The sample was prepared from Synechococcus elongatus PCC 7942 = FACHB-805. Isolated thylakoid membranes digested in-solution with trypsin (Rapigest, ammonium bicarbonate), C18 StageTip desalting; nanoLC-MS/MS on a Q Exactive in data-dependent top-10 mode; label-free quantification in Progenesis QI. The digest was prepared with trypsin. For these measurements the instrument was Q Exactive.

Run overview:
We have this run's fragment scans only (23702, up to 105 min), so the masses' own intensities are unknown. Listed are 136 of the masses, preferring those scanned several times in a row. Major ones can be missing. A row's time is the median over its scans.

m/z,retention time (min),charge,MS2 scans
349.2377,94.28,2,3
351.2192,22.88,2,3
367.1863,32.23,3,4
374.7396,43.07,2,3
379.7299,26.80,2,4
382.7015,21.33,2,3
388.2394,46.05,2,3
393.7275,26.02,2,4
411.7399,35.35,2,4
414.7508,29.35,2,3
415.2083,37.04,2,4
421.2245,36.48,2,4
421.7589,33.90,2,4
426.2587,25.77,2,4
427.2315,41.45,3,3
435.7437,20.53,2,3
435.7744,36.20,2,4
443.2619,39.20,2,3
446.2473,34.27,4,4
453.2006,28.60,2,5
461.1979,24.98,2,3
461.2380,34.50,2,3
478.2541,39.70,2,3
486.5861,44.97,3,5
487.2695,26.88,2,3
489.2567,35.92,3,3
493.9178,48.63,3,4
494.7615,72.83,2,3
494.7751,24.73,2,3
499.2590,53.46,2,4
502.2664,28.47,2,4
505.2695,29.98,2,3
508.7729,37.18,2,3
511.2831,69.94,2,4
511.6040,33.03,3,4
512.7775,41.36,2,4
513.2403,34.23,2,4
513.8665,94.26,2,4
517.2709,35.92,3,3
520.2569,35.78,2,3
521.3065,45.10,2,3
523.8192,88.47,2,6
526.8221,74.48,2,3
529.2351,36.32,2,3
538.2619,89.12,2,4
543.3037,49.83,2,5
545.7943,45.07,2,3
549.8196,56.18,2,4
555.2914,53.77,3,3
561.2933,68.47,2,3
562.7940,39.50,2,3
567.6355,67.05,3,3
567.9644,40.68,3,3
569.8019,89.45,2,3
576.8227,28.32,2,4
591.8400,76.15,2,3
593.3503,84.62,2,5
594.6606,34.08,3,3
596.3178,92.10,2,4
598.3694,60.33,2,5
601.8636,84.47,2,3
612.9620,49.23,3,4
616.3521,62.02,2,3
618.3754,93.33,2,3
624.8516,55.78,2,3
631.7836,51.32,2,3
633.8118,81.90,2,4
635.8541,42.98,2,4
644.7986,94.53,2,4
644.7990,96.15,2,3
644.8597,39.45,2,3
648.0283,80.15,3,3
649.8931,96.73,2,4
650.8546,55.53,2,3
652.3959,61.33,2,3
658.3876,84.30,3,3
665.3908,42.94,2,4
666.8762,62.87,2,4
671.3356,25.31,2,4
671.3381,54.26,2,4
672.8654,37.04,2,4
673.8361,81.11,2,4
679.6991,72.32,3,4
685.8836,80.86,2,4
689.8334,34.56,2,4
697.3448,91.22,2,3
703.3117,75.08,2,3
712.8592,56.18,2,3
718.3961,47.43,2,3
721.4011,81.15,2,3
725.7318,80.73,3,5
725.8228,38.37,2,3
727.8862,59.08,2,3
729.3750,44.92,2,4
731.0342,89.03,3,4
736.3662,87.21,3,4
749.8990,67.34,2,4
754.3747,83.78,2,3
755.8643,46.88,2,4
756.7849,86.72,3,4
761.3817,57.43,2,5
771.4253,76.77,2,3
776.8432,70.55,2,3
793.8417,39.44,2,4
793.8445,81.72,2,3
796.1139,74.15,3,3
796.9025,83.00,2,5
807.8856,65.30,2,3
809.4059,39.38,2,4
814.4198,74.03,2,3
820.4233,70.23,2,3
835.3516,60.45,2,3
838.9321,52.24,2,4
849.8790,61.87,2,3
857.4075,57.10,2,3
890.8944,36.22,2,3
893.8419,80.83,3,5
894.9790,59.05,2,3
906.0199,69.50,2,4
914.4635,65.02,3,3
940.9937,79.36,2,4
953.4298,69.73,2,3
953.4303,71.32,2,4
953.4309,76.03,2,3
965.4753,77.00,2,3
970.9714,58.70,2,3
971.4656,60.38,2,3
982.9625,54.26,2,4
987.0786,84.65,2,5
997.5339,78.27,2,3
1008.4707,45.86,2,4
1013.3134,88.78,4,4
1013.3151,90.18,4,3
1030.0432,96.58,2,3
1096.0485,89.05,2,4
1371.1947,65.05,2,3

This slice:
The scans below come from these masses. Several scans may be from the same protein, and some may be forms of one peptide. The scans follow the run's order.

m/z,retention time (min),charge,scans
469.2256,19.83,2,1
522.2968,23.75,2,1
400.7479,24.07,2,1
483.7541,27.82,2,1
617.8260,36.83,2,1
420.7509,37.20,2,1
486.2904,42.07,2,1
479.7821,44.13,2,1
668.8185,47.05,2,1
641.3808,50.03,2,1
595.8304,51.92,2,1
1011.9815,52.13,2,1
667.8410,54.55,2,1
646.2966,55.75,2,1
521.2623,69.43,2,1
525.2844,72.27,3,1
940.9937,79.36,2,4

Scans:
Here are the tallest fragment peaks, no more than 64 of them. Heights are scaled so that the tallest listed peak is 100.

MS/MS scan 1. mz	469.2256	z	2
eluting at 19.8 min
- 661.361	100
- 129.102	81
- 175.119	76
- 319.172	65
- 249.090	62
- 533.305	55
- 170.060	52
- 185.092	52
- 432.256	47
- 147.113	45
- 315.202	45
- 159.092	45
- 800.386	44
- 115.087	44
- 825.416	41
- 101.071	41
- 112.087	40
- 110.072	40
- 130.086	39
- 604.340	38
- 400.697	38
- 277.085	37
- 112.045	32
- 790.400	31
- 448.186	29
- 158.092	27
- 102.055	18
Putative IDs:
  M(ox)EGATISGR, almost certain, 99%
Explained peaks: {"175.119": "y1 +R", "319.172": "y3 +SG", "432.256": "y4 +I", "533.305": "y5 +T", "604.340": "y6 +A", "661.361": "y7 +G", "790.400": "y8 +E", "277.085": "b2 +M(ox)E", "158.092": "y1-NH3", "249.090": "a2", "102.055": "immonium E", "112.087": "immonium R-NH3"}

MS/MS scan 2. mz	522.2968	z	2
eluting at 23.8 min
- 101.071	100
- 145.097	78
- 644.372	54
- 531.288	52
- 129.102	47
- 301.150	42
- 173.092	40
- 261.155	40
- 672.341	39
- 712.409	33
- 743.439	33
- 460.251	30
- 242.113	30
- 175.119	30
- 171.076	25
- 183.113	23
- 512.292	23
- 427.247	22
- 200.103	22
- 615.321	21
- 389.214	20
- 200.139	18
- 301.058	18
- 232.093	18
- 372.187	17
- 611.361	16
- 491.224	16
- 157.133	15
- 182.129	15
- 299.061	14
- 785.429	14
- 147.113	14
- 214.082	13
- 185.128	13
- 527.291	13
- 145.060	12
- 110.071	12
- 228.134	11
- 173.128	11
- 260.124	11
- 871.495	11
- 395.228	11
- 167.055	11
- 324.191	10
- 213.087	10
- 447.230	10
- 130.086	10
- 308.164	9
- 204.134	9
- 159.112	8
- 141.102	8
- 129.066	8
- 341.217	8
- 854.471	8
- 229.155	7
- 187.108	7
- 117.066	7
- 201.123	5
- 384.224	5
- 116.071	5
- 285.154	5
Putative IDs:
  TAQVLAAQGGK, almost certain, 99%
Explained peaks: {"147.113": "y1 +K", "204.134": "y2 +G", "261.155": "y3 +G", "389.214": "y4 +Q", "460.251": "y5 +A", "531.288": "y6 +A", "644.372": "y7 +L", "743.439": "y8 +V", "871.495": "y9 +Q", "173.092": "b2 +TA", "301.150": "b3 +Q", "129.102": "y1-H2O", "130.086": "y1-NH3", "187.108": "y2-NH3", "372.187": "y4-NH3", "854.471": "y9-NH3", "145.097": "a2", "341.217": "internal-QVL", "384.224": "internal-LAAQ", "101.071": "immonium Q"}

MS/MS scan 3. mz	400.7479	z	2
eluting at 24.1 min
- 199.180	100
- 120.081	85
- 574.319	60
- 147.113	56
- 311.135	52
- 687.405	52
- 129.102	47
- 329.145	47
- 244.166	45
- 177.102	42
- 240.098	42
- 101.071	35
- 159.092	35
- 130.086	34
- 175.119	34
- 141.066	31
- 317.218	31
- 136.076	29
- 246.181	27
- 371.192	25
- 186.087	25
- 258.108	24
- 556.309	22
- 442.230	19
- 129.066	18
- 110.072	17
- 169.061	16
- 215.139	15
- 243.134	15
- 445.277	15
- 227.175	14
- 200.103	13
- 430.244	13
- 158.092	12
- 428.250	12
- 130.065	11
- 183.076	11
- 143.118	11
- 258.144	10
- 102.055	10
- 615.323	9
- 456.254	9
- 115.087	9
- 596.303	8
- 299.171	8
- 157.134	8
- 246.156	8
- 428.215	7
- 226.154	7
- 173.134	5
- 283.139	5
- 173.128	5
Putative IDs:
  IIEQAVK, almost certain, 99%
Explained peaks: {"147.113": "y1 +K", "246.181": "y2 +V", "317.218": "y3 +A", "445.277": "y4 +Q", "574.319": "y5 +E", "687.405": "y6 +I", "227.175": "b2 +II", "129.102": "y1-H2O", "130.086": "y1-NH3", "428.250": "y4-NH3", "556.309": "y5-H2O", "199.180": "a2", "299.171": "internal-QAV", "311.135": "internal-EQA-H2O", "329.145": "internal-EQA", "371.192": "internal-IEQ", "428.215": "internal-EQAV", "442.230": "internal-IEQA", "101.071": "immonium Q", "102.055": "immonium E"}

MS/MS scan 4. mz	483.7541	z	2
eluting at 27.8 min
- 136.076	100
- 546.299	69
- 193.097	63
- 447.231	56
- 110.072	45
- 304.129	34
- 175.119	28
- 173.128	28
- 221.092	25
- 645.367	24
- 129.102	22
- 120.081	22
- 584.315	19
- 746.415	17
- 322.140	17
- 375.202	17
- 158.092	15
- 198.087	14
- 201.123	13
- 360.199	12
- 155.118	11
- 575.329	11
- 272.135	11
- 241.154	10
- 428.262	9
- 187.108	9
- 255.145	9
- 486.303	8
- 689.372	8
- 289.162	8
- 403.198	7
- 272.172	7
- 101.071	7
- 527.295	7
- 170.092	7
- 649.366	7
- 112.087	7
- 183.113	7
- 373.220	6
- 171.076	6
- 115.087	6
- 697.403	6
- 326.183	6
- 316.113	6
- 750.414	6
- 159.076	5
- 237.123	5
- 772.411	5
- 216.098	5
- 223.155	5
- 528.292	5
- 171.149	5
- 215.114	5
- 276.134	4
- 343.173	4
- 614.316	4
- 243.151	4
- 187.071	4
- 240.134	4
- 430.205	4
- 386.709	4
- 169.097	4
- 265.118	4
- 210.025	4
Putative IDs:
  GYTVVSAGGR, almost certain, 99%
Explained peaks: {"175.119": "y1 +R", "289.162": "y3 +GG", "360.199": "y4 +A", "447.231": "y5 +S", "546.299": "y6 +V", "645.367": "y7 +V", "746.415": "y8 +T", "221.092": "b2 +GY", "322.140": "b3 +T", "158.092": "y1-NH3", "215.114": "y2-NH3", "272.135": "y3-NH3", "343.173": "y4-NH3", "430.205": "y5-NH3", "528.292": "y6-H2O", "304.129": "b3-H2O", "403.198": "b4-H2O", "193.097": "a2", "159.076": "internal-SA", "169.097": "internal-VS-H2O", "173.128": "internal-TV-CO", "183.113": "internal-TV-H2O", "187.108": "internal-VS", "198.087": "internal-SAG-H2O", "201.123": "internal-TV", "216.098": "internal-SAG", "237.123": "internal-YT-CO", "265.118": "internal-YT", "112.087": "immonium R-NH3", "136.076": "immonium Y"}

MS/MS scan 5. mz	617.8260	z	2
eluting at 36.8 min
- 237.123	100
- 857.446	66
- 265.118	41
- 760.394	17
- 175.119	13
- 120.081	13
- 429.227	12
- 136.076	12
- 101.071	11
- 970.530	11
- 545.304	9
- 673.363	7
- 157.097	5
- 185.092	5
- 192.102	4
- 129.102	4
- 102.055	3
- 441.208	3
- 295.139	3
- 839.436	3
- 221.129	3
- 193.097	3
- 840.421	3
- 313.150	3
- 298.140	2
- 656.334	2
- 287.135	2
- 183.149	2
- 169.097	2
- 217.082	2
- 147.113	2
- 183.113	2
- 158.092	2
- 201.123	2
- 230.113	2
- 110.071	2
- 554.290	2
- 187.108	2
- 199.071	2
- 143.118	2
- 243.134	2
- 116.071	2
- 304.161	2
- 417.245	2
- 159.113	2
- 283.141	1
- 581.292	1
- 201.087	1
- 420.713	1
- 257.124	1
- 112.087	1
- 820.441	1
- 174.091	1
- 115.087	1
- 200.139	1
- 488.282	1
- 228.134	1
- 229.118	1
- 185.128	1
Putative IDs:
  TYLPSQGAIER, almost certain, 99%
Explained peaks: {"175.119": "y1 +R", "304.161": "y2 +E", "417.245": "y3 +I", "488.282": "y4 +A", "545.304": "y5 +G", "673.363": "y6 +Q", "760.394": "y7 +S", "857.446": "y8 +P", "429.227": "y8²⁺", "970.530": "y9 +L", "265.118": "b2 +TY", "158.092": "y1-NH3", "287.135": "y2-NH3", "656.334": "y6-NH3", "839.436": "y8-H2O", "840.421": "y8-NH3", "420.713": "y8-NH3²⁺", "237.123": "a2", "157.097": "internal-PS-CO", "185.092": "internal-PS", "185.128": "internal-AI", "243.134": "internal-IE", "257.124": "internal-QGA", "295.139": "internal-PSQ-H2O", "313.150": "internal-PSQ", "441.208": "internal-PSQGA", "554.290": "internal-PSQGAI", "101.071": "immonium Q", "102.055": "immonium E", "112.087": "immonium R-NH3", "136.076": "immonium Y"}

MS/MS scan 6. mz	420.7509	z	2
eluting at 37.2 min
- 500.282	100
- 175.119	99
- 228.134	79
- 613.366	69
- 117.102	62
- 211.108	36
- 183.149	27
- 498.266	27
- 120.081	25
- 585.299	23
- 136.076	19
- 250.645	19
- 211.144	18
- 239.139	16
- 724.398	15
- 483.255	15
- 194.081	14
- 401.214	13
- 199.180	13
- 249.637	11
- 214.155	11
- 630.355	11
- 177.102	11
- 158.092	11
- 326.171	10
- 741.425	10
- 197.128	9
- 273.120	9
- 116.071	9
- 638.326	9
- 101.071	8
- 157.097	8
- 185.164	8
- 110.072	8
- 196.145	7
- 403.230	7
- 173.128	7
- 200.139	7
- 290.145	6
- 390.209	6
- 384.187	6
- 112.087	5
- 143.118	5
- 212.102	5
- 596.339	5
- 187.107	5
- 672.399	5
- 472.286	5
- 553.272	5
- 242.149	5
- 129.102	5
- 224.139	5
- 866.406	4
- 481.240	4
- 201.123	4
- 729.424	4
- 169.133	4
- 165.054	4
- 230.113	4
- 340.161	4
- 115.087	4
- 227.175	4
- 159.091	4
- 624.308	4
Putative IDs:
  VQLPIDR, almost certain, 99%
Explained peaks: {"175.119": "y1 +R", "290.145": "y2 +D", "403.230": "y3 +I", "500.282": "y4 +P", "250.645": "y4²⁺", "613.366": "y5 +L", "741.425": "y6 +Q", "228.134": "b2 +VQ", "158.092": "y1-NH3", "273.120": "y2-NH3", "483.255": "y4-NH3", "596.339": "y5-NH3", "724.398": "y6-NH3", "211.108": "b2-NH3", "200.139": "a2", "183.149": "internal-LP-CO", "211.144": "internal-LP", "214.155": "internal-QL-CO", "242.149": "internal-QL", "326.171": "internal-PID", "101.071": "immonium Q", "112.087": "immonium R-NH3"}

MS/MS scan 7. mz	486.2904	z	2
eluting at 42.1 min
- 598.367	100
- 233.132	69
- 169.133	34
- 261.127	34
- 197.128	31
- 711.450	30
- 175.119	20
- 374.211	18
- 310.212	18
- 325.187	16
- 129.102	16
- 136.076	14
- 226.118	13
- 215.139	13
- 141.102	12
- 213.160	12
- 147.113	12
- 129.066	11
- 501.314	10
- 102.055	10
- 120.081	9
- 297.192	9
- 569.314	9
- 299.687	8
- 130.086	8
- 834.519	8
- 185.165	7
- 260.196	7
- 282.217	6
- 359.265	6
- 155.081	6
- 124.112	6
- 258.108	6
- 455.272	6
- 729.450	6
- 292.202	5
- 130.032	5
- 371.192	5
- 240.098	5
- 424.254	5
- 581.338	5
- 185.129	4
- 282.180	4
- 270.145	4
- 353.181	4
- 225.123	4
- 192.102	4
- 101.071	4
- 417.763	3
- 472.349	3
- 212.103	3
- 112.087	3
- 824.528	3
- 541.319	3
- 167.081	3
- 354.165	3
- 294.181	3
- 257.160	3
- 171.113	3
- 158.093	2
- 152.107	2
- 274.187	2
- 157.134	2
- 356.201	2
Putative IDs:
  M(ox)ILPGAVVR, almost certain, 99%
Explained peaks: {"175.119": "y1 +R", "274.187": "y2 +V", "501.314": "y5 +GAV", "598.367": "y6 +P", "299.687": "y6²⁺", "711.450": "y7 +L", "824.528": "y8 +I", "261.127": "b2 +M(ox)I", "374.211": "b3 +L", "158.093": "y1-NH3", "257.160": "y2-NH3", "581.338": "y6-NH3", "197.128": "b2-CH4SO", "310.212": "b3-CH4SO", "356.201": "b3-H2O", "233.132": "a2", "101.071": "internal-GA-CO", "129.066": "internal-GA", "155.081": "internal-PG", "171.113": "internal-AV", "226.118": "internal-PGA", "325.187": "internal-PGAV", "424.254": "internal-PGAVV", "112.087": "immonium R-NH3"}

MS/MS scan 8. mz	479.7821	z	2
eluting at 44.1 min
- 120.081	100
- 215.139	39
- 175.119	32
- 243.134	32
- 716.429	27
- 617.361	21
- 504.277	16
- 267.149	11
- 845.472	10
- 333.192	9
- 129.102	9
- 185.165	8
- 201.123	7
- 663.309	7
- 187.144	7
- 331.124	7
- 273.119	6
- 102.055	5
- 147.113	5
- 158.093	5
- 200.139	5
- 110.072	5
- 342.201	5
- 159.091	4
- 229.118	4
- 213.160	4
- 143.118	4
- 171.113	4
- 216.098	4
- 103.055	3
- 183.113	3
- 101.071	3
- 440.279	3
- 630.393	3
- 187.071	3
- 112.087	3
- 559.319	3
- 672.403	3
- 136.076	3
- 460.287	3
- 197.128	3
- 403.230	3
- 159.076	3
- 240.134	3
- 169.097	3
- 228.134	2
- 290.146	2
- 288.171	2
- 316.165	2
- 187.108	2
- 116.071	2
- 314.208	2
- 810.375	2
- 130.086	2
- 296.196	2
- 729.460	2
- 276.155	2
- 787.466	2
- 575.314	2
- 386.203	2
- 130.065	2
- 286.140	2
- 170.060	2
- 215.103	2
Putative IDs:
  IEVLTIDR, almost certain, 99%
Explained peaks: {"175.119": "y1 +R", "290.146": "y2 +D", "403.230": "y3 +I", "504.277": "y4 +T", "617.361": "y5 +L", "716.429": "y6 +V", "845.472": "y7 +E", "243.134": "b2 +IE", "342.201": "b3 +V", "158.093": "y1-NH3", "273.119": "y2-NH3", "386.203": "y3-NH3", "215.139": "a2", "314.208": "a3", "185.165": "internal-VL-CO", "201.123": "internal-EV-CO", "213.160": "internal-VL", "229.118": "internal-EV", "102.055": "immonium E", "112.087": "immonium R-NH3"}

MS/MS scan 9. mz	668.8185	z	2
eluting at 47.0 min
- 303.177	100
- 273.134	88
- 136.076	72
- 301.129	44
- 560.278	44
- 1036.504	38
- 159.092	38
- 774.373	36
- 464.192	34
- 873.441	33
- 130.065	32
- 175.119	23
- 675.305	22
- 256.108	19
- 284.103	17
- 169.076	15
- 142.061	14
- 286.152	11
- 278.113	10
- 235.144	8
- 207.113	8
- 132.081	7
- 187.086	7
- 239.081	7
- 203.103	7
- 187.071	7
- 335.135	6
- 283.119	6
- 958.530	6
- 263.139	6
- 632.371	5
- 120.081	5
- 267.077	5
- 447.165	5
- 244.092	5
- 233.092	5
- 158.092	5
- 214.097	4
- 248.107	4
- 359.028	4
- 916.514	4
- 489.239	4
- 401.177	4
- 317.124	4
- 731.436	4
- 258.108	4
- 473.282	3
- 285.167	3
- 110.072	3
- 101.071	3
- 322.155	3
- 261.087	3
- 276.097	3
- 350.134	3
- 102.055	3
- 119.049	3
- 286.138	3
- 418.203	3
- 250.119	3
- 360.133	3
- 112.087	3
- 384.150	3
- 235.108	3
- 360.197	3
Putative IDs:
  NWYVVDAADQR, almost certain, 99%
Explained peaks: {"175.119": "y1 +R", "303.177": "y2 +Q", "418.203": "y3 +D", "489.239": "y4 +A", "560.278": "y5 +A", "675.305": "y6 +D", "774.373": "y7 +V", "873.441": "y8 +V", "1036.504": "y9 +Y", "301.129": "b2 +NW", "464.192": "b3 +Y", "158.092": "y1-NH3", "285.167": "y2-H2O", "286.152": "y2-NH3", "401.177": "y3-NH3", "283.119": "b2-H2O", "284.103": "b2-NH3", "447.165": "b3-NH3", "273.134": "a2", "187.071": "internal-DA", "235.144": "internal-YV-CO", "244.092": "internal-DQ", "258.108": "internal-DAA", "263.139": "internal-YV", "286.138": "internal-VDA", "101.071": "immonium Q", "112.087": "immonium R-NH3", "136.076": "immonium Y", "159.092": "immonium W"}

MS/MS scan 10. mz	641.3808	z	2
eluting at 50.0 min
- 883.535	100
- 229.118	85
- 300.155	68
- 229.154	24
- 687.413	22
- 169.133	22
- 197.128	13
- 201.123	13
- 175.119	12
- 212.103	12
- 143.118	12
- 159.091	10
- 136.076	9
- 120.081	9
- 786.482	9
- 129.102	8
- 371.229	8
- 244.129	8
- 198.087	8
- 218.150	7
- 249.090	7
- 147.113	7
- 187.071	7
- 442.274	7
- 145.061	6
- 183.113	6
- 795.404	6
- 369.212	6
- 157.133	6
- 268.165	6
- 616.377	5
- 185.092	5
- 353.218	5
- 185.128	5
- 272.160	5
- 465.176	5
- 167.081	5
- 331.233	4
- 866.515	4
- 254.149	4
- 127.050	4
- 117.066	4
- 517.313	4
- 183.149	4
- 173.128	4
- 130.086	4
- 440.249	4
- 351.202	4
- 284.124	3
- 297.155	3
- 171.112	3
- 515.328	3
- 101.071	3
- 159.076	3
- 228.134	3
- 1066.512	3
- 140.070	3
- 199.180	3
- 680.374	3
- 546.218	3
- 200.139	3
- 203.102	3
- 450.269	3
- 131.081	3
Putative IDs:
  LDAVPVATVQLR, almost certain, 99%
Explained peaks: {"175.119": "y1 +R", "515.328": "y4 +VQL", "616.377": "y5 +T", "687.413": "y6 +A", "786.482": "y7 +V", "883.535": "y8 +P", "442.274": "y8²⁺", "229.118": "b2 +LD", "300.155": "b3 +A", "201.123": "a2", "272.160": "a3", "143.118": "internal-AV-CO", "159.076": "internal-DA-CO", "169.133": "internal-VP-CO", "171.112": "internal-AV", "187.071": "internal-DA", "197.128": "internal-VP", "200.139": "internal-VQ-CO", "228.134": "internal-VQ", "268.165": "internal-AVP", "369.212": "internal-PVAT", "371.229": "internal-VATV", "101.071": "immonium Q"}

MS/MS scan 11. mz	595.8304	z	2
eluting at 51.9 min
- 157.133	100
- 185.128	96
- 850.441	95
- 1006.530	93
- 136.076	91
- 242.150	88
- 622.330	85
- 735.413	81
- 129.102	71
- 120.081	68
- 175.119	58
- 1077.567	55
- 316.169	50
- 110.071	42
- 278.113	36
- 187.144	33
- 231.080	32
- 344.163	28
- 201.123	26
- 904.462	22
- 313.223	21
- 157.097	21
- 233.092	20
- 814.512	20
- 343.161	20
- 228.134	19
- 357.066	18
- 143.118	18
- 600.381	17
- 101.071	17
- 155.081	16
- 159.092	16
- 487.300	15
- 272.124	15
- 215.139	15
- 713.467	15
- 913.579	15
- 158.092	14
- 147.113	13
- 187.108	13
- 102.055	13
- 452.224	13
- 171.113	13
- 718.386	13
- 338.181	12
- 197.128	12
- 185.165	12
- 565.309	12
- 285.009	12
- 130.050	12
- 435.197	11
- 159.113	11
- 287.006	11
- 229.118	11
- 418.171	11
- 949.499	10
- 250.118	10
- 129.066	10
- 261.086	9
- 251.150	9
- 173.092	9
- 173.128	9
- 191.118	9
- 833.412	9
Putative IDs:
  IAGVDLGLNYR, almost certain, 99%
Explained peaks: {"175.119": "y1 +R", "338.181": "y2 +Y", "452.224": "y3 +N", "565.309": "y4 +L", "622.330": "y5 +G", "735.413": "y6 +L", "850.441": "y7 +D", "1006.530": "y9 +GV", "1077.567": "y10 +A", "185.128": "b2 +IA", "242.150": "b3 +G", "158.092": "y1-NH3", "435.197": "y3-NH3", "718.386": "y6-NH3", "833.412": "y7-NH3", "157.133": "a2", "101.071": "internal-AG-CO", "129.066": "internal-AG", "129.102": "internal-GV-CO", "143.118": "internal-LG-CO", "157.097": "internal-GV", "171.113": "internal-LG", "201.123": "internal-DL-CO", "228.134": "internal-LN", "229.118": "internal-DL", "272.124": "internal-GVD", "343.161": "internal-AGVD", "136.076": "immonium Y"}
Apparently also in the isolation window: YNVTLLAIQR (2+, m/z 595.85): b2 278.113, y4 487.300, y5 600.381, y6 713.467, y7 814.512, y8 913.579

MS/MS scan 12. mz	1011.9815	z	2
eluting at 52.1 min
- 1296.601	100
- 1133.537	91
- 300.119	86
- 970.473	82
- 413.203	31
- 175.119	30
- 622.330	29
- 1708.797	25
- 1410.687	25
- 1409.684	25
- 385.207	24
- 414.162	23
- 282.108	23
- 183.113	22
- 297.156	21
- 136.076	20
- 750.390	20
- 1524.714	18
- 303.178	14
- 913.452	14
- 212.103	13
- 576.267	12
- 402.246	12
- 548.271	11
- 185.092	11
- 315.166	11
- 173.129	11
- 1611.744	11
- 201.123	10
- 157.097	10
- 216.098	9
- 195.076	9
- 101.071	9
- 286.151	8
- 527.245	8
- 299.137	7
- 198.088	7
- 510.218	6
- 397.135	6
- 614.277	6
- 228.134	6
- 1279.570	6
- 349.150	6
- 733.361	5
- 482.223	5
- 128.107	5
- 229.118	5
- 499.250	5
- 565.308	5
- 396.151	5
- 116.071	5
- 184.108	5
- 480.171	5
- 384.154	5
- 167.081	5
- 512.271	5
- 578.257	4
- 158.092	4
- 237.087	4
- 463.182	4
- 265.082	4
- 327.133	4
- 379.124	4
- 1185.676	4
Putative IDs:
  VTNPSDIYYGYQGYVQR, almost certain, 99%
Explained peaks: {"175.119": "y1 +R", "303.178": "y2 +Q", "402.246": "y3 +V", "565.308": "y4 +Y", "622.330": "y5 +G", "750.390": "y6 +Q", "913.452": "y7 +Y", "970.473": "y8 +G", "1133.537": "y9 +Y", "1296.601": "y10 +Y", "1409.684": "y11 +I", "1524.714": "y12 +D", "1611.744": "y13 +S", "1708.797": "y14 +P", "201.123": "b2 +VT", "315.166": "b3 +N", "499.250": "b5 +PS", "614.277": "b6 +D", "158.092": "y1-NH3", "286.151": "y2-NH3", "733.361": "y6-NH3", "1279.570": "y10-NH3", "183.113": "b2-H2O", "297.156": "b3-H2O", "482.223": "b5-NH3", "173.129": "a2", "157.097": "internal-PS-CO", "167.081": "internal-PS-H2O", "184.108": "internal-NP-CO", "185.092": "internal-PS", "198.088": "internal-TN-H2O", "212.103": "internal-NP", "216.098": "internal-TN", "228.134": "internal-VQ", "229.118": "internal-DI", "282.108": "internal-PSD-H2O", "299.137": "internal-NPS", "300.119": "internal-PSD", "327.133": "internal-YY", "349.150": "internal-GYQ", "384.154": "internal-YYG", "413.203": "internal-PSDI", "414.162": "internal-NPSD", "576.267": "internal-PSDIY", "101.071": "immonium Q", "136.076": "immonium Y", "1410.687": "y11+i"}

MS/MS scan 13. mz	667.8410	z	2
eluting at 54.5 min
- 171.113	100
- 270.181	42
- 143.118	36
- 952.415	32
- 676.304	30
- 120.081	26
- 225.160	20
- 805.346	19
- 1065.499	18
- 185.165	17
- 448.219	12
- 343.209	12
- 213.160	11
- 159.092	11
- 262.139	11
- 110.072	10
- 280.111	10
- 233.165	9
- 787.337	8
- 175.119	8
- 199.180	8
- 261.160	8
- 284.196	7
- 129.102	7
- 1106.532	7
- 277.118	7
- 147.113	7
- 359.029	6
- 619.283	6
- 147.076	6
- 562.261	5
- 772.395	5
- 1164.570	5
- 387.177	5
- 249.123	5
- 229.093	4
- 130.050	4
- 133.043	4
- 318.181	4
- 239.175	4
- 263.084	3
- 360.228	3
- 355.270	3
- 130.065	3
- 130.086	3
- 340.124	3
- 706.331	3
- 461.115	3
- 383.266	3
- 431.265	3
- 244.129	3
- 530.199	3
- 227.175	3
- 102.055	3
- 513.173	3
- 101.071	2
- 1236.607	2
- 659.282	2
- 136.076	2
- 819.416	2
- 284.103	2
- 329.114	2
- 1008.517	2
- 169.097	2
Putative IDs:
  VAVLFEGGNWDK, almost certain, 99%
Explained peaks: {"147.113": "y1 +K", "262.139": "y2 +D", "448.219": "y3 +W", "562.261": "y4 +N", "619.283": "y5 +G", "676.304": "y6 +G", "805.346": "y7 +E", "952.415": "y8 +F", "1065.499": "y9 +L", "1164.570": "y10 +V", "171.113": "b2 +VA", "270.181": "b3 +V", "383.266": "b4 +L", "129.102": "y1-H2O", "130.086": "y1-NH3", "244.129": "y2-H2O", "659.282": "y6-NH3", "787.337": "y7-H2O", "143.118": "a2", "355.270": "a4", "185.165": "internal-VL-CO", "213.160": "internal-VL", "229.093": "internal-GGN", "233.165": "internal-LF-CO", "249.123": "internal-FE-CO", "261.160": "internal-LF", "277.118": "internal-FE", "284.196": "internal-AVL", "360.228": "internal-VLF", "431.265": "internal-AVLF", "102.055": "immonium E", "120.081": "immonium F", "159.092": "immonium W"}

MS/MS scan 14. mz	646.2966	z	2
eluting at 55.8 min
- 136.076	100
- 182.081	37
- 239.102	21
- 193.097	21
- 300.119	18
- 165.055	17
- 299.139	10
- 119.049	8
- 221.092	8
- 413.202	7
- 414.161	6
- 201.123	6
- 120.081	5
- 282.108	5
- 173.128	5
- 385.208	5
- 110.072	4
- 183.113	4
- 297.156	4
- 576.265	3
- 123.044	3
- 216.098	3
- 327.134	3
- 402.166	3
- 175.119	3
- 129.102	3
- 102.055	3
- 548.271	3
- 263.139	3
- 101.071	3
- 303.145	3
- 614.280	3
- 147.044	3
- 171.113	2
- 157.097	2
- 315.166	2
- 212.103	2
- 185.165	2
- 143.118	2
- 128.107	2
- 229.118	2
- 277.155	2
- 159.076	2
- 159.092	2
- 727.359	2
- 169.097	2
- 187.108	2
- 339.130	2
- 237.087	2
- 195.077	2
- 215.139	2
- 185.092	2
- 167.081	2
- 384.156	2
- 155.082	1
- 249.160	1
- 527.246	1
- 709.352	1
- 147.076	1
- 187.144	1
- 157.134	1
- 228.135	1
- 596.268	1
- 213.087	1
Compared with scan 12, the neutral mass is about 731.37 Da lighter. Recurring here: scan 12's b2, b3 and b6. Shifted by that mass: scan 12's y7 to 182.081 (y1 here), y8 to 239.102 (y2 here), y9 to 402.166 (y3 here).
Putative IDs:
  VTNPSDIYYGY, almost certain, 99%
Explained peaks: {"182.081": "y1 +Y", "239.102": "y2 +G", "402.166": "y3 +Y", "201.123": "b2 +VT", "315.166": "b3 +N", "614.280": "b6 +PSD", "727.359": "b7 +I", "221.092": "y2-H2O", "384.156": "y3-H2O", "183.113": "b2-H2O", "297.156": "b3-H2O", "596.268": "b6-H2O", "709.352": "b7-H2O", "173.128": "a2", "157.097": "internal-PS-CO", "167.081": "internal-PS-H2O", "185.092": "internal-PS", "212.103": "internal-NP", "216.098": "internal-TN", "229.118": "internal-DI", "249.160": "internal-IY-CO", "277.155": "internal-IY", "282.108": "internal-PSD-H2O", "299.139": "internal-YY-CO", "300.119": "internal-PSD", "327.134": "internal-YY", "413.202": "internal-PSDI", "414.161": "internal-NPSD", "576.265": "internal-PSDIY", "136.076": "immonium Y"}

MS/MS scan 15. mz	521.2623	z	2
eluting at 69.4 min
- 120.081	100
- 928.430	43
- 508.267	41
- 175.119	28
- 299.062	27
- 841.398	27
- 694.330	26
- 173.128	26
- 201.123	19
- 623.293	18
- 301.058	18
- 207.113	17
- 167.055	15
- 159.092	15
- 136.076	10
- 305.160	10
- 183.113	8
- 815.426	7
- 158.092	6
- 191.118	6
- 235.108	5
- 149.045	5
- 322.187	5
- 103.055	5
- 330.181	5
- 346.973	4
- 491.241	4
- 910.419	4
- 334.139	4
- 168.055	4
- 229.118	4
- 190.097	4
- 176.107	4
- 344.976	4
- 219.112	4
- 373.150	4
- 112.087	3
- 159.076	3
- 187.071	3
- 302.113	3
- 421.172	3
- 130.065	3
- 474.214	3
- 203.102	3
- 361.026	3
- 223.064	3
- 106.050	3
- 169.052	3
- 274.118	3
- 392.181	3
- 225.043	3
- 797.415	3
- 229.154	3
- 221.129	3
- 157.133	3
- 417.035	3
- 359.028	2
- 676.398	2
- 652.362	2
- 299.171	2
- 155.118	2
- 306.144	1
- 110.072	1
Putative IDs:
  ISFADWFR, almost certain, 99%
Explained peaks: {"175.119": "y1 +R", "322.187": "y2 +F", "508.267": "y3 +W", "623.293": "y4 +D", "694.330": "y5 +A", "841.398": "y6 +F", "928.430": "y7 +S", "201.123": "b2 +IS", "158.092": "y1-NH3", "305.160": "y2-NH3", "491.241": "y3-NH3", "910.419": "y7-H2O", "183.113": "b2-H2O", "330.181": "b3-H2O", "173.128": "a2", "159.076": "internal-AD-CO", "187.071": "internal-AD", "191.118": "internal-FA-CO", "207.113": "internal-SF-CO", "219.112": "internal-FA", "235.108": "internal-SF", "274.118": "internal-DW-CO", "302.113": "internal-DW", "306.144": "internal-SFA", "334.139": "internal-FAD", "373.150": "internal-ADW", "421.172": "internal-SFAD", "112.087": "immonium R-NH3", "120.081": "immonium F", "159.092": "immonium W"}

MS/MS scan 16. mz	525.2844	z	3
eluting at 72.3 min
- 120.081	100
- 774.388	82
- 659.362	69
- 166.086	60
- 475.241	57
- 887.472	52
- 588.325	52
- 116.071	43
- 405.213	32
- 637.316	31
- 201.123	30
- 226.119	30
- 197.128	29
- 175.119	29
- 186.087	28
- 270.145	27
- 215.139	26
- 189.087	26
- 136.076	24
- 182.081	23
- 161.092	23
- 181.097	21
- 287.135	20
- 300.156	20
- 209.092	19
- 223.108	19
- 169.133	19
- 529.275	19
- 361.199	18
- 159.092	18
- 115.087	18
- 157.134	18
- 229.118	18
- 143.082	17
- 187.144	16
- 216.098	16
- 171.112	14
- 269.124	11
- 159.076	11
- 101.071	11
Putative IDs:
  STVANTLLDALNWR, almost certain, 99%
Explained peaks: {"175.119": "y1 +R", "361.199": "y2 +W", "475.241": "y3 +N", "588.325": "y4 +L", "659.362": "y5 +A", "774.388": "y6 +D", "887.472": "y7 +L", "189.087": "b2 +ST", "270.145": "b3-H2O", "161.092": "a2", "269.124": "internal-ANT-H2O", "287.135": "internal-ANT", "300.156": "internal-LDA", "159.092": "immonium W"}

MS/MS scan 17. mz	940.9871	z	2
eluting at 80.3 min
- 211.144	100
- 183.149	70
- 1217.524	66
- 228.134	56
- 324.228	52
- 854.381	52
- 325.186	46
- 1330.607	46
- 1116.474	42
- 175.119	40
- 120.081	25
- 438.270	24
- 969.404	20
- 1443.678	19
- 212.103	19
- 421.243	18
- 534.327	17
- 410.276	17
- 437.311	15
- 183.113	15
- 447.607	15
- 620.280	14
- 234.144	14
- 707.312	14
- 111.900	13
Putative IDs:
  INPLLLTFDFSGIC(cam)DR, almost certain, 99%
Explained peaks: {"175.119": "y1 +R", "620.280": "y5", "707.312": "y6 +S", "854.381": "y7 +F", "969.404": "y8 +D", "1116.474": "y9 +F", "1217.524": "y10 +T", "1330.607": "y11 +L", "1443.678": "y12 +L", "228.134": "b2 +IN", "325.186": "b3 +P", "438.270": "b4 +L", "421.243": "b4-NH3", "534.327": "b5-NH3", "410.276": "a4", "183.149": "internal-PL-CO", "211.144": "internal-PL", "212.103": "internal-NP", "324.228": "internal-PLL", "437.311": "internal-PLLL", "120.081": "immonium F"}

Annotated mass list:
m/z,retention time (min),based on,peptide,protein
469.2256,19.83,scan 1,M(ox)EGATISGR,zds
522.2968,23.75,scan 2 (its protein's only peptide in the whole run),TAQVLAAQGGK,hemD (rests on one peptide)
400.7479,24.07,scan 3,IIEQAVK,rplM
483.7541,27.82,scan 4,GYTVVSAGGR,Nitrogen regulatory protein P-II (Q31N63)
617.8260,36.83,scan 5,TYLPSQGAIER,rplM
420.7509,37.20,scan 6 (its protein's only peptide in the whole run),VQLPIDR,RNA-binding region RNP-1 (Q31QF8) (rests on one peptide)
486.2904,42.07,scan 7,M(ox)ILPGAVVR,DUF3252 domain-containing protein (Q31KY2)
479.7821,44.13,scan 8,IEVLTIDR,Nitrogen regulatory protein P-II (Q31N63)
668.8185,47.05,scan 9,NWYVVDAADQR,rplM
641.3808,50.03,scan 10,LDAVPVATVQLR,zds
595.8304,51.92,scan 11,IAGVDLGLNYR,DUF3747 domain-containing protein (Q31NK1)
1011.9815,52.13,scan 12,VTNPSDIYYGYQGYVQR,DUF3252 domain-containing protein (Q31KY2)
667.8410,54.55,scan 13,VAVLFEGGNWDK,DUF3252 domain-containing protein (Q31KY2)
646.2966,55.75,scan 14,VTNPSDIYYGY,DUF3252 domain-containing protein (Q31KY2)
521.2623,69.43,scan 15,ISFADWFR,zds
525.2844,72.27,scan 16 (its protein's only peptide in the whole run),STVANTLLDALNWR,Nitroreductase (Q31MN0) (rests on one peptide)
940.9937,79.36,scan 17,INPLLLTFDFSGIC(cam)DR,DUF3747 domain-containing protein (Q31NK1)

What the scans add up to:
- Scans 1, 10 and 15: 3 peptides of Probable zeta-carotene desaturase (zds, Q31N27). These scans cover residues 155-162, 305-316 and 459-467 of its 481 residues.
- Scans 3, 5 and 9: 3 peptides of Large ribosomal subunit protein uL13 (rplM, Q31L33). These scans cover residues 4-25 and 101-107 of its 151 residues.
- Scans 4 and 8: 2 peptides of Nitrogen regulatory protein P-II (Synpcc7942_1476, Q31N63). These scans cover residues 31-40 and 62-69 of its 104 residues.
- Scans 7, 12, 13 and 14: 4 peptides of DUF3252 domain-containing protein (Synpcc7942_2257, Q31KY2). These scans cover residues 1-26 and 32-43 of its 55 residues.
- Scans 11 and 17: 2 peptides of DUF3747 domain-containing protein (Synpcc7942_1338, Q31NK1). These scans cover residues 80-95 and 106-116 of its 260 residues.